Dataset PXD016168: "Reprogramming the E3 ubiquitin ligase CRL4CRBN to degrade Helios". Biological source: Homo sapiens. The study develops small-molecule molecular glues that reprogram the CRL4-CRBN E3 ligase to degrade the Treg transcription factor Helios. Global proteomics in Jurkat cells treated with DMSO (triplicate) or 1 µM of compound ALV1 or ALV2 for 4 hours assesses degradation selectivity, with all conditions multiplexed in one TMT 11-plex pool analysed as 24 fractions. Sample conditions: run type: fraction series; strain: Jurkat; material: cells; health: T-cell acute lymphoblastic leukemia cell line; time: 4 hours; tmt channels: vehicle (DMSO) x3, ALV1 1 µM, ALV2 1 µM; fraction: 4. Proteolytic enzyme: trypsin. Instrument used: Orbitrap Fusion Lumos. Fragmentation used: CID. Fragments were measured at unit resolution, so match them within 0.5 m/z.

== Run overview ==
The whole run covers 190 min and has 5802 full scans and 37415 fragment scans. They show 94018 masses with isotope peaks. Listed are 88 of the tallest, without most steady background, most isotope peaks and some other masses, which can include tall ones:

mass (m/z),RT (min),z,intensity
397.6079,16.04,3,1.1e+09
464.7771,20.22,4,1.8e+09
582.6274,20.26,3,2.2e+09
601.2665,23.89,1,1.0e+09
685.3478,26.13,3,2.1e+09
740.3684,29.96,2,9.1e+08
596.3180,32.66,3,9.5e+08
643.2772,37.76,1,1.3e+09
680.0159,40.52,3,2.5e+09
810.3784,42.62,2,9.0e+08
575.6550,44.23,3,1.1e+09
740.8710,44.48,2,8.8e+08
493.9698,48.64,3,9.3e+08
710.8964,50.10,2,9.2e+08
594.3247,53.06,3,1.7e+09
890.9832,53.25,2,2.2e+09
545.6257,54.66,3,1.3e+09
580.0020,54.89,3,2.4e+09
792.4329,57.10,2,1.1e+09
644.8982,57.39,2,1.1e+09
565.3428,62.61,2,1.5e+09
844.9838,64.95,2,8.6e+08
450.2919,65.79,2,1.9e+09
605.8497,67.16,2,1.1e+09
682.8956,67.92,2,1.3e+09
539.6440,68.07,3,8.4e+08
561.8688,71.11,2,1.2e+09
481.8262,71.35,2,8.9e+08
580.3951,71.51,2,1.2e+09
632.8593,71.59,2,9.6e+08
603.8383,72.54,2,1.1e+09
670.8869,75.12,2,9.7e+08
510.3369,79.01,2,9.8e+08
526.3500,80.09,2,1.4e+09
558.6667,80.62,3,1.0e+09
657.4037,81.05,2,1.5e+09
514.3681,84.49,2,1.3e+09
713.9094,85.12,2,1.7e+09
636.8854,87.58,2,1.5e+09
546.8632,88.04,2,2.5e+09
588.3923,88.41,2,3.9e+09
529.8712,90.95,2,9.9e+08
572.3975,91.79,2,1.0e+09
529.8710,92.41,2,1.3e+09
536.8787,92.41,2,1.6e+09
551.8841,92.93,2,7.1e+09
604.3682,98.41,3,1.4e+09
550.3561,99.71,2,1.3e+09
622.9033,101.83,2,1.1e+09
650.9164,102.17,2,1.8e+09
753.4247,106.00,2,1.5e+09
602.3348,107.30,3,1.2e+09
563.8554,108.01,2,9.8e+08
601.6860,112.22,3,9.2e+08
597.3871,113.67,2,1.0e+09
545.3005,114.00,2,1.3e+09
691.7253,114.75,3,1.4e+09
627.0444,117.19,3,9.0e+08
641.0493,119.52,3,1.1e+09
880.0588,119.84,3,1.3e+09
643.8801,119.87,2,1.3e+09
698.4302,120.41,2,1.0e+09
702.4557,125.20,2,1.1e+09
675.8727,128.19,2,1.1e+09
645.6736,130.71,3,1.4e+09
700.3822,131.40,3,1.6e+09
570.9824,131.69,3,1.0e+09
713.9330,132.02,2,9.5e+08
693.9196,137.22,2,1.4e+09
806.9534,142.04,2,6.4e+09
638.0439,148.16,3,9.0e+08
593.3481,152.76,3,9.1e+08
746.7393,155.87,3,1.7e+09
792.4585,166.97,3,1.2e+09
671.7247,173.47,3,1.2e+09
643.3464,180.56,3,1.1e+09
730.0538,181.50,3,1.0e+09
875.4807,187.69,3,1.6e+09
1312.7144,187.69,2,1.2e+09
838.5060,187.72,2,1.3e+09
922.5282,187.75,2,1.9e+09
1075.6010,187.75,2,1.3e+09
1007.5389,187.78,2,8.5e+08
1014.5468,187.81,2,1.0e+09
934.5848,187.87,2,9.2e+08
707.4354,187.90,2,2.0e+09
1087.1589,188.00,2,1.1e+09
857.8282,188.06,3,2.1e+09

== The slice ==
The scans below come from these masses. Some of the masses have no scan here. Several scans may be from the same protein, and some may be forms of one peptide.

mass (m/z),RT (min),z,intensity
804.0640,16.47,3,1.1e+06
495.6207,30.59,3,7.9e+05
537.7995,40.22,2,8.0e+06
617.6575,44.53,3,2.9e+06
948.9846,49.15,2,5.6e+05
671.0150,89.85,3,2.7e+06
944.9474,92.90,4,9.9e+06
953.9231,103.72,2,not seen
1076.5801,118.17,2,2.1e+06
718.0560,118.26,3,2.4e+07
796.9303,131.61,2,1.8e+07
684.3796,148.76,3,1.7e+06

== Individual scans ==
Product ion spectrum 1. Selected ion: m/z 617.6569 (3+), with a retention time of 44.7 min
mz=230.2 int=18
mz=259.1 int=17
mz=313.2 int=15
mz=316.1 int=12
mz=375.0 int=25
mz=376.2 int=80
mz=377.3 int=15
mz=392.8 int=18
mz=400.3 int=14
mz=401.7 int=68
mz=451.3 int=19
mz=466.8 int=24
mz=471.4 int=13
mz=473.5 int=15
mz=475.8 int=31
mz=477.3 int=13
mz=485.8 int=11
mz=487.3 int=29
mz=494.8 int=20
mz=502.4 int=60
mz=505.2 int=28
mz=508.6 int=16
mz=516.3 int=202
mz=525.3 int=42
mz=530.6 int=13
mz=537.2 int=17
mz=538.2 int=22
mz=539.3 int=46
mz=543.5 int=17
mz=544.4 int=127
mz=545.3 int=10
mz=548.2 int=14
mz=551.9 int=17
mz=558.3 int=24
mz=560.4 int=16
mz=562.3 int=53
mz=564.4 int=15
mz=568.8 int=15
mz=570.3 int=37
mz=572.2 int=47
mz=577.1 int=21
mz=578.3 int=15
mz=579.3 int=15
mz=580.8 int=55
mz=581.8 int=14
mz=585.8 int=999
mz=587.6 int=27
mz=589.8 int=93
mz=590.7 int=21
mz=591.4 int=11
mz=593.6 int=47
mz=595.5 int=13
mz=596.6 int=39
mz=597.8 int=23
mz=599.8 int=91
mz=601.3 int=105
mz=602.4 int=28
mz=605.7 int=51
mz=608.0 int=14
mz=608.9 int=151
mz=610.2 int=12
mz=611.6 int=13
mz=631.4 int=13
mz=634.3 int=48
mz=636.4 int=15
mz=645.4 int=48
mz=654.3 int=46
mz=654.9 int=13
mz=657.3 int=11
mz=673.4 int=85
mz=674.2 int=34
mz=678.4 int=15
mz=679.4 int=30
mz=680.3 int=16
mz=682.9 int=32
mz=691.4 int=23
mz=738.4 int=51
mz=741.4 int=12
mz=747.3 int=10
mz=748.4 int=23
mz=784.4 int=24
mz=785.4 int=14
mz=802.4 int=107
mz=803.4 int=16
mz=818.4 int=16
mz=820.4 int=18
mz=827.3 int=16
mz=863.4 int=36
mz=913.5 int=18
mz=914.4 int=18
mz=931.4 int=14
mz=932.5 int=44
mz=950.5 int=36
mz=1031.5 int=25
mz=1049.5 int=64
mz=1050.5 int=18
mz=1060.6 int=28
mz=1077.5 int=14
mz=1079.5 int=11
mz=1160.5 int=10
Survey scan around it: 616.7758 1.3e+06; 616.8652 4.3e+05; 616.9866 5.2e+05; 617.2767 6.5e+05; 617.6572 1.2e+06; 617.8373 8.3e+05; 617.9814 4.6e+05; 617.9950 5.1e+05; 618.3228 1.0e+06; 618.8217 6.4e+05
Matched peaks: none made
Leading candidate: no peptide assigned

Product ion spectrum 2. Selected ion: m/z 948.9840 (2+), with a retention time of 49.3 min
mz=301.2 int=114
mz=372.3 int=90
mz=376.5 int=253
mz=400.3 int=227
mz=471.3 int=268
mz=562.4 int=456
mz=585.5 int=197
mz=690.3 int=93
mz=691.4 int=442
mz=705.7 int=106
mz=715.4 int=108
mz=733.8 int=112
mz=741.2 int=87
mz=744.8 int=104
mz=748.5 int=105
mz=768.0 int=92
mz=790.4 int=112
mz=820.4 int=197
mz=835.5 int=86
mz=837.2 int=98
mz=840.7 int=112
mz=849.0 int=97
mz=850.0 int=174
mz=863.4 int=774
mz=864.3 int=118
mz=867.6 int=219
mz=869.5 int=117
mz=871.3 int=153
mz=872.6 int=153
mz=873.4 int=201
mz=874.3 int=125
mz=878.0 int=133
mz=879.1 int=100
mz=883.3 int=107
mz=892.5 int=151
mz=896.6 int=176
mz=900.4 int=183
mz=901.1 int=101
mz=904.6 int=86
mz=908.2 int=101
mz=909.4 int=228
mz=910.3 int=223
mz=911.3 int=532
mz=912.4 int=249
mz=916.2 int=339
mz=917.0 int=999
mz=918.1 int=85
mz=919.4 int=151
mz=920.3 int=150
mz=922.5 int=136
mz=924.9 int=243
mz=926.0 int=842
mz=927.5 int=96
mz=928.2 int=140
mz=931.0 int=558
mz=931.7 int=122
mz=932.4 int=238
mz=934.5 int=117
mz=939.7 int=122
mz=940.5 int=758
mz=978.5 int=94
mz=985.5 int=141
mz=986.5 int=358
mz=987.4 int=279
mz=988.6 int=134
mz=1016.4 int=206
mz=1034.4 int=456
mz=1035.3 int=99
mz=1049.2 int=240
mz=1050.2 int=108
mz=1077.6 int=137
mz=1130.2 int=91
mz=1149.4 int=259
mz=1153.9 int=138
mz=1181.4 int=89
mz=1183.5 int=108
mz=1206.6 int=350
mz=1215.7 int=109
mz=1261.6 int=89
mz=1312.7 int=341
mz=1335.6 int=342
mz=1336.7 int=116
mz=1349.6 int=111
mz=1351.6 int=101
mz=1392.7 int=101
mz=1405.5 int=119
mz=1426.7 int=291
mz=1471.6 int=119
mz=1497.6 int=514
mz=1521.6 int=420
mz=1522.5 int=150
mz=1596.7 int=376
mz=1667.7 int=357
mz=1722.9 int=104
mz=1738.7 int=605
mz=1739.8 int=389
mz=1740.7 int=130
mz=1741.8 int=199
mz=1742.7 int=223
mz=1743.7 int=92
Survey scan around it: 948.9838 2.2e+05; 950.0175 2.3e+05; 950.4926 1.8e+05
Matched peaks: 301.2 = b1, 372.3 = a2, 400.3 = b2, 471.3 = b3, 562.4 = y3, 585.5 = b4, 691.4 = y4, 748.5 = b5, 820.4 = y5, 835.5 = a6, 863.4 = b6, 864.3 = b6 isotope, 919.4 = y6, 940.5 = parent-H2O++, 978.5 = b7, 1034.4 = y7, 1035.3 = y7 isotope, 1077.6 = b8, 1206.6 = b9, 1312.7 = y9, 1335.6 = b10, 1336.7 = b10 isotope, 1392.7 = b11, 1426.7 = y10, 1497.6 = y11, 1521.6 = b12, 1522.5 = b12 isotope, 1596.7 = y12
Leading candidate: [TMT6plex]-AVANYDS[Formyl]VEEGEK[TMT6plex] - 90%

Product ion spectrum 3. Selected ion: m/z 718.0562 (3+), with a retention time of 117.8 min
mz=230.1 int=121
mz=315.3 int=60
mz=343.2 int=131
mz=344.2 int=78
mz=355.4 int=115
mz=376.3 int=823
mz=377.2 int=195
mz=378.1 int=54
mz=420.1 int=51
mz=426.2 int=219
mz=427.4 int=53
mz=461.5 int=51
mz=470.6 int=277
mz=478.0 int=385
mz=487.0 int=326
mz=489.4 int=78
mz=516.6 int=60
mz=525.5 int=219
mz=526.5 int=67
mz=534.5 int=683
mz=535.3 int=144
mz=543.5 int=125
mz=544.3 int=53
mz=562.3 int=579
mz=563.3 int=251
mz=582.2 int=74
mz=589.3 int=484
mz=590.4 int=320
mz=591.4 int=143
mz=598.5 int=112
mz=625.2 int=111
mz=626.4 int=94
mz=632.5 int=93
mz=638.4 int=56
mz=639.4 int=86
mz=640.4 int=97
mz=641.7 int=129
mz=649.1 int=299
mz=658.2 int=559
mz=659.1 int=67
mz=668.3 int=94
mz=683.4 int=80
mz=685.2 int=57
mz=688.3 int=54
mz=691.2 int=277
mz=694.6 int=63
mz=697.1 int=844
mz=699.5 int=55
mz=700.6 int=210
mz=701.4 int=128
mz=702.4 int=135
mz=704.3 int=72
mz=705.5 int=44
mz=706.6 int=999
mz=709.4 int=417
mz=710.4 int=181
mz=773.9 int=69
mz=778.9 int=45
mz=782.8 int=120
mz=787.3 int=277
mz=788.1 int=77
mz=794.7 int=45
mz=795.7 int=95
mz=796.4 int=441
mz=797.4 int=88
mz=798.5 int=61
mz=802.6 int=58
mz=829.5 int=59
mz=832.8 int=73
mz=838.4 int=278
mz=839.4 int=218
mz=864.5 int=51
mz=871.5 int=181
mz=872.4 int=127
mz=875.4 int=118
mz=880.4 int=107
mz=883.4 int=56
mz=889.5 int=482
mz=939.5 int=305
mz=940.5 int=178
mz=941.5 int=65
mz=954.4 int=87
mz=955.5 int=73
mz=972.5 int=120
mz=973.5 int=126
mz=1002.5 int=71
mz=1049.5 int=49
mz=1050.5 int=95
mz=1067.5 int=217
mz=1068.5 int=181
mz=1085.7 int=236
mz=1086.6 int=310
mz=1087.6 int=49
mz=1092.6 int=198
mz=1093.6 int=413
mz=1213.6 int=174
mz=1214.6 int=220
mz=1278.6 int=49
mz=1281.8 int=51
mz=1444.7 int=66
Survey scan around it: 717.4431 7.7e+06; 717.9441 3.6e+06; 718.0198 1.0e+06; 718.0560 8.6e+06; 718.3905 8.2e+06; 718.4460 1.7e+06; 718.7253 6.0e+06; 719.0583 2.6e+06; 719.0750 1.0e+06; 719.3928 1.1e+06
Matched peaks: 355.4 = y3++, 376.3 = y1, 377.2 = y1 isotope, 426.2 = b2, 427.4 = b2 isotope, 478.0 = b7-H2O++, 487.0 = b7++, 534.5 = b8-H2O++ or y6++, 543.5 = b8++, 562.3 = y2, 563.3 = y2 isotope, 589.3 = b3, 598.5 = b9-H2O++, 632.5 = y8-H2O++, 641.7 = y8++, 658.2 = b10++, 668.3 = b4-H2O, 709.4 = y3, 710.4 = y3 isotope, 782.8 = y11++, 838.4 = y4, 871.5 = b6, 872.4 = b6 isotope, 939.5 = y5, 940.5 = y5 isotope, 972.5 = b7, 1049.5 = y6-H2O, 1050.5 = y6-NH3, 1067.5 = y6, 1068.5 = y6 isotope, 1085.7 = b8, 1213.6 = b9
Leading candidate: [TMT6plex]-PVYPGQTLQTEM[Oxidation]WK[TMT6plex] - 99%

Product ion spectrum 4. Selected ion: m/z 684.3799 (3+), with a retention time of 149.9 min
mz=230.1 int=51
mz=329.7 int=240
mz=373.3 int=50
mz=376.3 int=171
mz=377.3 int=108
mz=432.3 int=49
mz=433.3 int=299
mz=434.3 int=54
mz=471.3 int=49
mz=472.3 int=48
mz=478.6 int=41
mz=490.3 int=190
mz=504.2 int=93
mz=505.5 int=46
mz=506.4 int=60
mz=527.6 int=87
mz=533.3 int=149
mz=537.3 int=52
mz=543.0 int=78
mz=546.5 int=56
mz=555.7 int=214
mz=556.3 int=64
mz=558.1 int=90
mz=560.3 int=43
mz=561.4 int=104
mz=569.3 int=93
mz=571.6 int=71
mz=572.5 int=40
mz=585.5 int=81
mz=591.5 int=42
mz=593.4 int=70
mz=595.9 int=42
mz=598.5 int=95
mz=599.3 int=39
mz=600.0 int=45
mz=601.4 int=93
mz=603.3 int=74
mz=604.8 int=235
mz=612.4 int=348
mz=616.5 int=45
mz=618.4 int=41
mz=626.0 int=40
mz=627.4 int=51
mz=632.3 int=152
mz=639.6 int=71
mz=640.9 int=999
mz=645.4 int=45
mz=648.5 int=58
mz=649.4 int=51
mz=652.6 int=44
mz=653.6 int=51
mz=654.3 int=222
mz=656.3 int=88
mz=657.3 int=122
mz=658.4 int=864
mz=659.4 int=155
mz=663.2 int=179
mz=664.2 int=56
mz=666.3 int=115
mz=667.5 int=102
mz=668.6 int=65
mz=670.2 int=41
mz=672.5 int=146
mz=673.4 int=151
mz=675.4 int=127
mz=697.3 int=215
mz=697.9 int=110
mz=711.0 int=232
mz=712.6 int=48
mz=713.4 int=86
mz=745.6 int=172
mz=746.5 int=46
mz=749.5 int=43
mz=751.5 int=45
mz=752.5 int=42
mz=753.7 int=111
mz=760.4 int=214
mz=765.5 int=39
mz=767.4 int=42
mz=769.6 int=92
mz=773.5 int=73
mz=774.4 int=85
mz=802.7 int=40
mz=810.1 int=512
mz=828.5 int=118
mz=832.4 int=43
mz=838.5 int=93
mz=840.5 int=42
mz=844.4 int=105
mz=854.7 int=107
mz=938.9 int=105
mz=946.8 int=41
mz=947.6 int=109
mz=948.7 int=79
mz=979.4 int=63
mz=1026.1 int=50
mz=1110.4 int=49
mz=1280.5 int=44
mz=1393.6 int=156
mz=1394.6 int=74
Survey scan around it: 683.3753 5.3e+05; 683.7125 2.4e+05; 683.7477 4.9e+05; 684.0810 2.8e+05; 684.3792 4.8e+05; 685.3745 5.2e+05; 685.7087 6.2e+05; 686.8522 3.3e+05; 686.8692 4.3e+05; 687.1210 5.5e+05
Matched peaks: none made
Leading candidate: no peptide assigned

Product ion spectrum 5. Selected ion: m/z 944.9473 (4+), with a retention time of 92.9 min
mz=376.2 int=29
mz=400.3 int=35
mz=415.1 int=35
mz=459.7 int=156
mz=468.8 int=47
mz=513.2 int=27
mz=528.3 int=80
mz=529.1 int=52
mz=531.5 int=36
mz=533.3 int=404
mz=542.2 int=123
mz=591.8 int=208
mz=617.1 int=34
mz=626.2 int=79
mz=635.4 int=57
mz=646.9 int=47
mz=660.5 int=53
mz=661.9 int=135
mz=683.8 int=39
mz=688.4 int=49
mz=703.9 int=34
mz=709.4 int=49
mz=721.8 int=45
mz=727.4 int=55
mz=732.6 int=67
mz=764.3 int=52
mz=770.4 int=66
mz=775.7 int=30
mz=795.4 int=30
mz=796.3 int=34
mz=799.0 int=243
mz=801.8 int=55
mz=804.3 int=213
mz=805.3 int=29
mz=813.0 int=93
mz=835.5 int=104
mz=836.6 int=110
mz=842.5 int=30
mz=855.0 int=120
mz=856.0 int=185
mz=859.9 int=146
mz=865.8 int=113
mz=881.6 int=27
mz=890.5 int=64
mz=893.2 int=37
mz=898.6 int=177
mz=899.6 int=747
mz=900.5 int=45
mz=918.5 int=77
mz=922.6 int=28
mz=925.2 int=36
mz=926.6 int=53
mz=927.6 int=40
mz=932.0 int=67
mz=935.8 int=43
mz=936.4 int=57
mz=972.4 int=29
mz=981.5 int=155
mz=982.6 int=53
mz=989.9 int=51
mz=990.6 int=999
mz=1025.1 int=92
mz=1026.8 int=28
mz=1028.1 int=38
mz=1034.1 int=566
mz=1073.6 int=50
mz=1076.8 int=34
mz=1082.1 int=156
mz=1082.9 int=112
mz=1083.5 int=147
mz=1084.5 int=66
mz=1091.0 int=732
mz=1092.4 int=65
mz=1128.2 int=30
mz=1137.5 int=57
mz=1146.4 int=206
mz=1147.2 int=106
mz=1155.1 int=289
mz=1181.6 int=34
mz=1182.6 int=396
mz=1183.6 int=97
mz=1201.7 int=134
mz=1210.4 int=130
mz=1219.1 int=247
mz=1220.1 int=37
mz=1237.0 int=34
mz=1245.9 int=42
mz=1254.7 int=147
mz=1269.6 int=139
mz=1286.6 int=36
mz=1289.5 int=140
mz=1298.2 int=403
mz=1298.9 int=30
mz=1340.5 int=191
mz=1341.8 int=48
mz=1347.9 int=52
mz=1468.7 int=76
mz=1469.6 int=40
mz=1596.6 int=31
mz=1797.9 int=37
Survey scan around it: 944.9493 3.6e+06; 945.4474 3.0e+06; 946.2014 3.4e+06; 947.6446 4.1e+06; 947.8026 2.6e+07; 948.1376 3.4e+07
Matched peaks: 376.2 = y1, 528.3 = b4, 542.2 = b8++, 591.8 = b9++, 646.9 = y9++, 688.4 = b5, 703.9 = y10++, 799.0 = b13++, 804.3 = y13++, 813.0 = y21+++, 835.5 = b6, 836.6 = y22+++, 855.0 = y14++, 856.0 = b14++, 865.8 = y23+++, 898.6 = y15++ or y24+++, 899.6 = b15++, 918.5 = b7-H2O, 936.4 = b7, 981.5 = y17-H2O++ or y26+++, 990.6 = y17++, 1034.1 = y18++, 1082.1 = y19-H2O++, 1083.5 = b8, 1084.5 = b8 isotope, 1091.0 = y19++, 1155.1 = y20++, 1182.6 = b9, 1183.6 = b9 isotope, 1219.1 = y21++, 1254.7 = y22++, 1269.6 = b10, 1289.5 = y23-NH3++ or y23-H2O++, 1298.2 = y23++, 1340.5 = b11, 1468.7 = b12, 1469.6 = b12 isotope, 1797.9 = b15
Leading candidate: [TMT6plex]-GAGLC[Carbamidomethyl]FTFVSAQQNSPSSTGSGNTEHSC[Carbamidomethyl]SSQK[TMT6plex] - 99%

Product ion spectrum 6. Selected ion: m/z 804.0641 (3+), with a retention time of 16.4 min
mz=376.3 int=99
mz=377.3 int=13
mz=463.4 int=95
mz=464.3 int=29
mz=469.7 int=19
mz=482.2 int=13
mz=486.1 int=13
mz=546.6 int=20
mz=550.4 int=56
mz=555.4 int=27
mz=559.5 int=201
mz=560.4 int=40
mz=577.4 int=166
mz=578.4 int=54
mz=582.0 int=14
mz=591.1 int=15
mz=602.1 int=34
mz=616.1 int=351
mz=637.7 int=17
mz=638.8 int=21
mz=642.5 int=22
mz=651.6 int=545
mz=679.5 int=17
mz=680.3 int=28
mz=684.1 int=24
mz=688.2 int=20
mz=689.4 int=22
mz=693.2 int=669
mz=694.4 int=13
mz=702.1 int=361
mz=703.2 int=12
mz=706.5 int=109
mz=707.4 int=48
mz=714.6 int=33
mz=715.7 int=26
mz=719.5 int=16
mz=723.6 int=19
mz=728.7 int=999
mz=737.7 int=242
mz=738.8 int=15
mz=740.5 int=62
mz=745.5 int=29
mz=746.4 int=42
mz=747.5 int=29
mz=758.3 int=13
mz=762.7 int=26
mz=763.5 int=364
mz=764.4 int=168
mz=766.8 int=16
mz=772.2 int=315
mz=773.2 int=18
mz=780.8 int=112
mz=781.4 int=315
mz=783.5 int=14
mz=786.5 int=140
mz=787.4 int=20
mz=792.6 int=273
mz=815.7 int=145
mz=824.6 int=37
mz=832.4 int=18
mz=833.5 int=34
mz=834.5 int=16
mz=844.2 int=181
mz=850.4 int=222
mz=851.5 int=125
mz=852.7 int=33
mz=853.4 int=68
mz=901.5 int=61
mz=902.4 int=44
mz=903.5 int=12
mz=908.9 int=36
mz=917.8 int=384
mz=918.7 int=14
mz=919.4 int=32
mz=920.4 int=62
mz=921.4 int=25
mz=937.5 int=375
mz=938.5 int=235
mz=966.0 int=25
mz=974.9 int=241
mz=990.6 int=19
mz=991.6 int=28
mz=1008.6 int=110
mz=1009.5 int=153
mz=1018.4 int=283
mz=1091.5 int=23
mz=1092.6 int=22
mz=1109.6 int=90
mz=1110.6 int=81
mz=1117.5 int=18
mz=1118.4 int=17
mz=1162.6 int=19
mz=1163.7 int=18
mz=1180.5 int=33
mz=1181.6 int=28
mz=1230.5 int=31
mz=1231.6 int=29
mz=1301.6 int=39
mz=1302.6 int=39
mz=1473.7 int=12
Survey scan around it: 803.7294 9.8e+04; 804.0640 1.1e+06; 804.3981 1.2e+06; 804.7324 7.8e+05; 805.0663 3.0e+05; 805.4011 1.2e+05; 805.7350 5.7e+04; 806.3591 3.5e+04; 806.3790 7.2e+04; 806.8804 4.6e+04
Matched peaks: 376.3 = y1, 377.3 = y1 isotope, 463.4 = y2, 555.4 = y9++, 559.5 = b9++ or y3-H2O, 577.4 = y3, 578.4 = y3 isotope, 616.1 = b10++, 651.6 = b11++, 693.2 = b12-H2O++, 702.1 = b12++, 706.5 = y4, 707.4 = y4 isotope, 737.7 = b13++, 745.5 = y5-H2O, 763.5 = y5, 764.4 = y5 isotope, 780.8 = b14++, 824.6 = b15++, 833.5 = y6-NH3, 834.5 = y6-NH3 isotope, 844.2 = b16-H2O++, 850.4 = y6, 851.5 = y6 isotope, 901.5 = b7, 902.4 = b7 isotope, 917.8 = b17++, 919.4 = y7-H2O, 920.4 = y7-NH3, 921.4 = y7-NH3 isotope, 937.5 = y7, 938.5 = y7 isotope, 974.9 = b18++, 991.6 = y8-NH3, 1008.6 = y8, 1018.4 = b19++, 1091.5 = y9-H2O, 1109.6 = y9, 1110.6 = y9 isotope, 1180.5 = y10, 1181.6 = y10 isotope, 1230.5 = b10, 1231.6 = b10 isotope, 1301.6 = b11, 1302.6 = b11 isotope
Leading candidate: [TMT6plex]-DHGSSSTSELATASSGENSK[TMT6plex] - 99%

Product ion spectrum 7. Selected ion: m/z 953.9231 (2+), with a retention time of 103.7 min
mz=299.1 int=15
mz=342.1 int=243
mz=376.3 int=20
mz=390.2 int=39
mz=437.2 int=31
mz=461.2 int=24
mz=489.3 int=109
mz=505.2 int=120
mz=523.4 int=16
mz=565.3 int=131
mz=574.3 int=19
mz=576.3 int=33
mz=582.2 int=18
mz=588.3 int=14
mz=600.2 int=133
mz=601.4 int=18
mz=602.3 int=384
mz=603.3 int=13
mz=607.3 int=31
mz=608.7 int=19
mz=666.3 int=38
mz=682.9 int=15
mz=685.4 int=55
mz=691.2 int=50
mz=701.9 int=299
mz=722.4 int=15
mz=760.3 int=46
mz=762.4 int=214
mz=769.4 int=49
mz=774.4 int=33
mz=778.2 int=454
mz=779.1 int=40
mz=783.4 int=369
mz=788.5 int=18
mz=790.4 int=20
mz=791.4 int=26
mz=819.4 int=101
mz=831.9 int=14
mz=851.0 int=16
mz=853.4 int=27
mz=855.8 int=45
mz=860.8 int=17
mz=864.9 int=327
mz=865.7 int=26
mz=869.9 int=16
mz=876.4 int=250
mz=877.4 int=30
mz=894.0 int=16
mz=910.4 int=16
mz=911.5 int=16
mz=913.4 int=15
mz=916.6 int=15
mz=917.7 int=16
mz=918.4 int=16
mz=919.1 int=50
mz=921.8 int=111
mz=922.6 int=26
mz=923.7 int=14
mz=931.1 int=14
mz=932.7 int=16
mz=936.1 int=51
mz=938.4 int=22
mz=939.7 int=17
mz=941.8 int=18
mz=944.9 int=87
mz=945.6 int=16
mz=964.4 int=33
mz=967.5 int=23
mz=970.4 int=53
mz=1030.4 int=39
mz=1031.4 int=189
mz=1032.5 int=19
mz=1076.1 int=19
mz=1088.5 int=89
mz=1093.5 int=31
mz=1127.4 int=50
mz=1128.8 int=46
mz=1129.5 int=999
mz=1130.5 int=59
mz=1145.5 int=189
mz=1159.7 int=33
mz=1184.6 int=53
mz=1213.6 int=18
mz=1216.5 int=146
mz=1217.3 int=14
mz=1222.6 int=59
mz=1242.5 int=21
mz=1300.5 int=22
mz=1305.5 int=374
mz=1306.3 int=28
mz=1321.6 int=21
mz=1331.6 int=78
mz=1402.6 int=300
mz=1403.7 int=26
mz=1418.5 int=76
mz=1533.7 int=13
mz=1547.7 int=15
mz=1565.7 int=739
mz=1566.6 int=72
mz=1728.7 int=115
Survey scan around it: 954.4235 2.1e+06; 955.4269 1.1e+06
Matched peaks: 342.1 = y2, 390.2 = b1, 461.2 = a2, 489.3 = b2, 505.2 = y3, 576.3 = y4, 602.3 = b3, 603.3 = b3 isotope, 691.2 = y5, 760.3 = y6-H2O, 762.4 = b4, 778.2 = y6, 779.1 = y6 isotope, 791.4 = a5, 819.4 = b5, 876.4 = b6, 944.9 = parent-H2O++, 1030.4 = b8, 1031.4 = y9, 1032.5 = y9 isotope, 1088.5 = y10, 1127.4 = y11-H2O, 1129.5 = b9, 1130.5 = b9 isotope, 1145.5 = y11, 1216.5 = b10, 1305.5 = y12, 1306.3 = y12 isotope, 1331.6 = b11, 1402.6 = b12, 1403.7 = b12 isotope, 1418.5 = y13, 1565.7 = b13, 1566.6 = b13 isotope, 1728.7 = b14
Leading candidate: [TMT6plex]-C[Carbamidomethyl]VIC[Carbamidomethyl]GGPGVSDAYYC[Carbamidomethyl] - 99%

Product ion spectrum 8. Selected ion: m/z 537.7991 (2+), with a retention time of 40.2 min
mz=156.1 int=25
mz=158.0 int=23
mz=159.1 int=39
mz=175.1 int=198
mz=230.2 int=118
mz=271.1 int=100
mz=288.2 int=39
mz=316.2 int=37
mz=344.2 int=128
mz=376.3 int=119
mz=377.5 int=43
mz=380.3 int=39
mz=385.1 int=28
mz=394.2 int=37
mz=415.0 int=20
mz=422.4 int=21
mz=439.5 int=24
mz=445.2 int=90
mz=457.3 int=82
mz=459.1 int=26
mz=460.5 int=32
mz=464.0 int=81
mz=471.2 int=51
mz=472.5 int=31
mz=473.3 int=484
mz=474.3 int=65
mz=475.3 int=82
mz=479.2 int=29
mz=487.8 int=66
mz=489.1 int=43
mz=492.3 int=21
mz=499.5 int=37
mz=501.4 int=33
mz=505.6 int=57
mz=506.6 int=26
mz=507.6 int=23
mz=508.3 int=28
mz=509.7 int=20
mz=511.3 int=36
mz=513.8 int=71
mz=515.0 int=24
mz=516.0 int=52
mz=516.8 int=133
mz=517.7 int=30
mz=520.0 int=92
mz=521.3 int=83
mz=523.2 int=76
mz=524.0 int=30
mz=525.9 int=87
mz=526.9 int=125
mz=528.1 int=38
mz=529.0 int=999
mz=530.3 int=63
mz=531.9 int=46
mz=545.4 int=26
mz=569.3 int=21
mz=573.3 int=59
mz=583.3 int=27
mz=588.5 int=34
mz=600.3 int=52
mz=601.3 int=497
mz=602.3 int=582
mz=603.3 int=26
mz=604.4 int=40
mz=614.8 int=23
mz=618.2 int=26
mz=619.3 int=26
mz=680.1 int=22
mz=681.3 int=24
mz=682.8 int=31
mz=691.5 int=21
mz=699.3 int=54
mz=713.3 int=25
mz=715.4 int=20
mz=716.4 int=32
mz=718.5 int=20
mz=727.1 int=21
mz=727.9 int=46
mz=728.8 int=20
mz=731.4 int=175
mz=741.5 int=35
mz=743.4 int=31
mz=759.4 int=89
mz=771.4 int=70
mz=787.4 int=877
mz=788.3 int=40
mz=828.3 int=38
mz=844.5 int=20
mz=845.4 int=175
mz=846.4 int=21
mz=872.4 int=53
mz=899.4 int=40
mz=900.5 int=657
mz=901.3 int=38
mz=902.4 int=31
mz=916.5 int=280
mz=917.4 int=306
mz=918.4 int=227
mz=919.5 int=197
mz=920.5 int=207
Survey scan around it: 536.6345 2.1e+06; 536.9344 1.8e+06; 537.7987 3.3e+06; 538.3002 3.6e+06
Matched peaks: 159.1 = immonium W, 175.1 = y1, 271.1 = y2-NH3, 288.2 = y2, 316.2 = a1, 344.2 = b1, 445.2 = a2, 457.3 = y3-NH3, 473.3 = b2, 474.3 = y3, 529.0 = parent-H2O++, 530.3 = b3, 545.4 = y4, 583.3 = b4-H2O, 601.3 = b4, 602.3 = y5, 603.3 = y5 isotope, 731.4 = y6, 759.4 = a5, 787.4 = b5, 788.3 = b5 isotope, 900.5 = b6, 901.3 = b6 isotope
Leading candidate: [TMT6plex]-NEGAWLR - 99%

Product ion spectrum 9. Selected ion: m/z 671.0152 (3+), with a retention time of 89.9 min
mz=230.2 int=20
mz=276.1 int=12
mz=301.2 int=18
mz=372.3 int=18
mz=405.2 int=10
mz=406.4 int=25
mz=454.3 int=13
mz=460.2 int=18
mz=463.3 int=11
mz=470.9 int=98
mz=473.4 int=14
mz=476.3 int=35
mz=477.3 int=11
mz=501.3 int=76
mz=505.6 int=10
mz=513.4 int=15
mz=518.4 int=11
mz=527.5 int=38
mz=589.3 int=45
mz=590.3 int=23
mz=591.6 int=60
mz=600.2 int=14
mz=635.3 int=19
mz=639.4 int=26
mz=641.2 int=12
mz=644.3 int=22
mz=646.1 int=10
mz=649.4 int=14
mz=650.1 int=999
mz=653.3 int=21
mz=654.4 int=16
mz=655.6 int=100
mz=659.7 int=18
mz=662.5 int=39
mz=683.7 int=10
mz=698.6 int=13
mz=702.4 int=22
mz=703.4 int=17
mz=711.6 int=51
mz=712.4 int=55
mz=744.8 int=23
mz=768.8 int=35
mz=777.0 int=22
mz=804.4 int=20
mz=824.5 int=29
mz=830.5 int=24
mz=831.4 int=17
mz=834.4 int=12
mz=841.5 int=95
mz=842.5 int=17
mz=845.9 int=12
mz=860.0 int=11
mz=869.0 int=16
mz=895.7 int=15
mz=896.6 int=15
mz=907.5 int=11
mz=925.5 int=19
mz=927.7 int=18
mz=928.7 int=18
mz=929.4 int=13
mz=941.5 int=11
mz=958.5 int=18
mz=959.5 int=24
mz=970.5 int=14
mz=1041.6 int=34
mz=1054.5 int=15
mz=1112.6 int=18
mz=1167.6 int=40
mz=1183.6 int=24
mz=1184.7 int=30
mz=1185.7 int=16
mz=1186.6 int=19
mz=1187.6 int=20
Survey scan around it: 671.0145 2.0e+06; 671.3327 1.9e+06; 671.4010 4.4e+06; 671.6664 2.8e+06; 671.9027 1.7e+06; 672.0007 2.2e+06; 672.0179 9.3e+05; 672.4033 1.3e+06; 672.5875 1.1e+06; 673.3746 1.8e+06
Matched peaks: 406.4 = b5++, 470.9 = b6++ or y8-H2O++, 476.3 = y4, 477.3 = y4 isotope, 589.3 = y5, 590.3 = y5 isotope, 591.6 = b8++, 655.6 = b9++, 702.4 = y6, 830.5 = y7, 1183.6 = y10-NH3
Leading candidate: [TMT6plex]-DAHEEEIQQILAETR - 99%

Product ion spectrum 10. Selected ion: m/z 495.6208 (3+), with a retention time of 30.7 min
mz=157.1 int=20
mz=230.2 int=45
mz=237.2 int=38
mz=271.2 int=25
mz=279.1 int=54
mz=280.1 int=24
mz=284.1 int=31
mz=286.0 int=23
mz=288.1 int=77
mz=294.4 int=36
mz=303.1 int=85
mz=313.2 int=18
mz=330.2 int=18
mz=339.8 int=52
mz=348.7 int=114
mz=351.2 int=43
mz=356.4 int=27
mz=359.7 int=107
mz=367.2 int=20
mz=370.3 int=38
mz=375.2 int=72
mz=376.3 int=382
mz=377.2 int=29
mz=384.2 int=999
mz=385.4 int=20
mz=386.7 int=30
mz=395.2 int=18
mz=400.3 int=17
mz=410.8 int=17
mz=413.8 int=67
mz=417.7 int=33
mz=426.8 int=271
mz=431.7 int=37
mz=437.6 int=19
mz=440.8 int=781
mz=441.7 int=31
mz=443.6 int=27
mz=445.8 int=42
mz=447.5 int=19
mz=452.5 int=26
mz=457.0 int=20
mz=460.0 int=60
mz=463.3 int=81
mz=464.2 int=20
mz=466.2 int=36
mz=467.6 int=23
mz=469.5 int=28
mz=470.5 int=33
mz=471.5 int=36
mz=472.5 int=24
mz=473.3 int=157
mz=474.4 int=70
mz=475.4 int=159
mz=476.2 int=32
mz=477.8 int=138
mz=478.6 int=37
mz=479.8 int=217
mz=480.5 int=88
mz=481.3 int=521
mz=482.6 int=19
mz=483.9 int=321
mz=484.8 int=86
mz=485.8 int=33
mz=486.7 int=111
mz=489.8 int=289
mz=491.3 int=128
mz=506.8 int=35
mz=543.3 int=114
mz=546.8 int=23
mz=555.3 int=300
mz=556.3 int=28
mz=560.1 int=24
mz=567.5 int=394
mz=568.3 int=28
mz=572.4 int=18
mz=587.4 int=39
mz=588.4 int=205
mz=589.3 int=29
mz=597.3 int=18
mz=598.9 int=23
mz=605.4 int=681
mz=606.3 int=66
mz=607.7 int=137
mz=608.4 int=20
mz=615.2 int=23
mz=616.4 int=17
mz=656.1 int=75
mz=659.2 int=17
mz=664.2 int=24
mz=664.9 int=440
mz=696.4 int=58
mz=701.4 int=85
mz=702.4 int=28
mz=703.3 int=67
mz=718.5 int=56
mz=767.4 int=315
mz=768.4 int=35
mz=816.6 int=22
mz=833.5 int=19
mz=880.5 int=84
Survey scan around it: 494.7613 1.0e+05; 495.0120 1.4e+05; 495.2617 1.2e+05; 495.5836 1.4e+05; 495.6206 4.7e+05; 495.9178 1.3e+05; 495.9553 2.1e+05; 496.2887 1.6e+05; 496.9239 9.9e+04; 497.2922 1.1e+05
Matched peaks: 303.1 = y3++, 348.7 = b4++, 359.7 = y4++, 367.2 = b1, 376.3 = y1, 377.2 = y1 isotope, 384.2 = b5++, 440.8 = b6++, 463.3 = b2-NH3, 464.2 = b2-NH3 isotope, 473.3 = y2-H2O, 489.8 = parent-H2O+++, 491.3 = y2, 555.3 = b8++, 587.4 = y3-H2O, 588.4 = y3-NH3, 589.3 = y3-NH3 isotope, 605.4 = y3, 606.3 = y3 isotope, 696.4 = b4, 701.4 = y4-NH3, 702.4 = y4-NH3 isotope, 718.5 = y4, 767.4 = b5, 768.4 = b5 isotope, 880.5 = b6
Leading candidate: [TMT6plex]-HLSEALNDK[TMT6plex] - 99%

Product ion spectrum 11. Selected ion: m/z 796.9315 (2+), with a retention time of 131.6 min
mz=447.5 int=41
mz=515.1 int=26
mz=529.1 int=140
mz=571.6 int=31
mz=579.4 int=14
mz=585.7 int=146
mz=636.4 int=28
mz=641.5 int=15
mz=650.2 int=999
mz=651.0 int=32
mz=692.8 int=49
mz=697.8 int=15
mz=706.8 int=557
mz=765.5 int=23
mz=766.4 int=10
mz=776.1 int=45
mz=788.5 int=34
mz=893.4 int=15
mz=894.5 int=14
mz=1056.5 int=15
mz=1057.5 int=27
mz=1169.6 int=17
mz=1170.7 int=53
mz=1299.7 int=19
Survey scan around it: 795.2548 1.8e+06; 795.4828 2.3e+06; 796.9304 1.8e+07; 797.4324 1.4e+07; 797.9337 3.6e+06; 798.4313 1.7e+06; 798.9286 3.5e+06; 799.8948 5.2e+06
Matched peaks: 529.1 = b7++, 579.4 = b3, 585.7 = b8++, 636.4 = b4, 650.2 = b9++, 706.8 = b10++, 765.5 = b5, 766.4 = b5 isotope, 893.4 = b6, 1056.5 = b7, 1169.6 = b8
Leading candidate: [TMT6plex]-VLHGEQYLELY - 99%

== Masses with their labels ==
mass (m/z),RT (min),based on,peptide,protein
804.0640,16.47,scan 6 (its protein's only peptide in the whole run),[TMT6plex]-DHGSSSTSELATASSGENSK[TMT6plex],ZC3H6 (rests on one peptide)
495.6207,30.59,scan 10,[TMT6plex]-HLSEALNDK[TMT6plex],EXOC7
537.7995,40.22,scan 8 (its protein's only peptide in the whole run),[TMT6plex]-NEGAWLR,ERCC6L (rests on one peptide)
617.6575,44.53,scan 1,no label,-
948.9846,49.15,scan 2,[TMT6plex]-AVANYDS[Formyl]VEEGEK[TMT6plex],HSD17B4
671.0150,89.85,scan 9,[TMT6plex]-DAHEEEIQQILAETR,FAM184A
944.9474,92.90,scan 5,[TMT6plex]-GAGLC[Carbamidomethyl]FTFVSAQQNSPSSTGSGNTEHSC[Carbamidomethyl]SSQK[TMT6plex],TLK2
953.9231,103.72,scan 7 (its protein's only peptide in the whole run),[TMT6plex]-C[Carbamidomethyl]VIC[Carbamidomethyl]GGPGVSDAYYC[Carbamidomethyl],PHF5A (rests on one peptide)
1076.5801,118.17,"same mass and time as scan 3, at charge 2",[TMT6plex]-PVYPGQTLQTEM[Oxidation]WK[TMT6plex],HSD17B4
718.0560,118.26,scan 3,[TMT6plex]-PVYPGQTLQTEM[Oxidation]WK[TMT6plex],HSD17B4
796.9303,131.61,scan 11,[TMT6plex]-VLHGEQYLELY,HSD17B4
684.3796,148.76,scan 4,no label,-

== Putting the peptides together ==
- Scans 2, 3 and 11: 3 peptides of Peroxisomal multifunctional enzyme type 2 (HSD17B4, P51659). These scans cover residues 69-81, 404-414 and 566-579 of its 736 residues.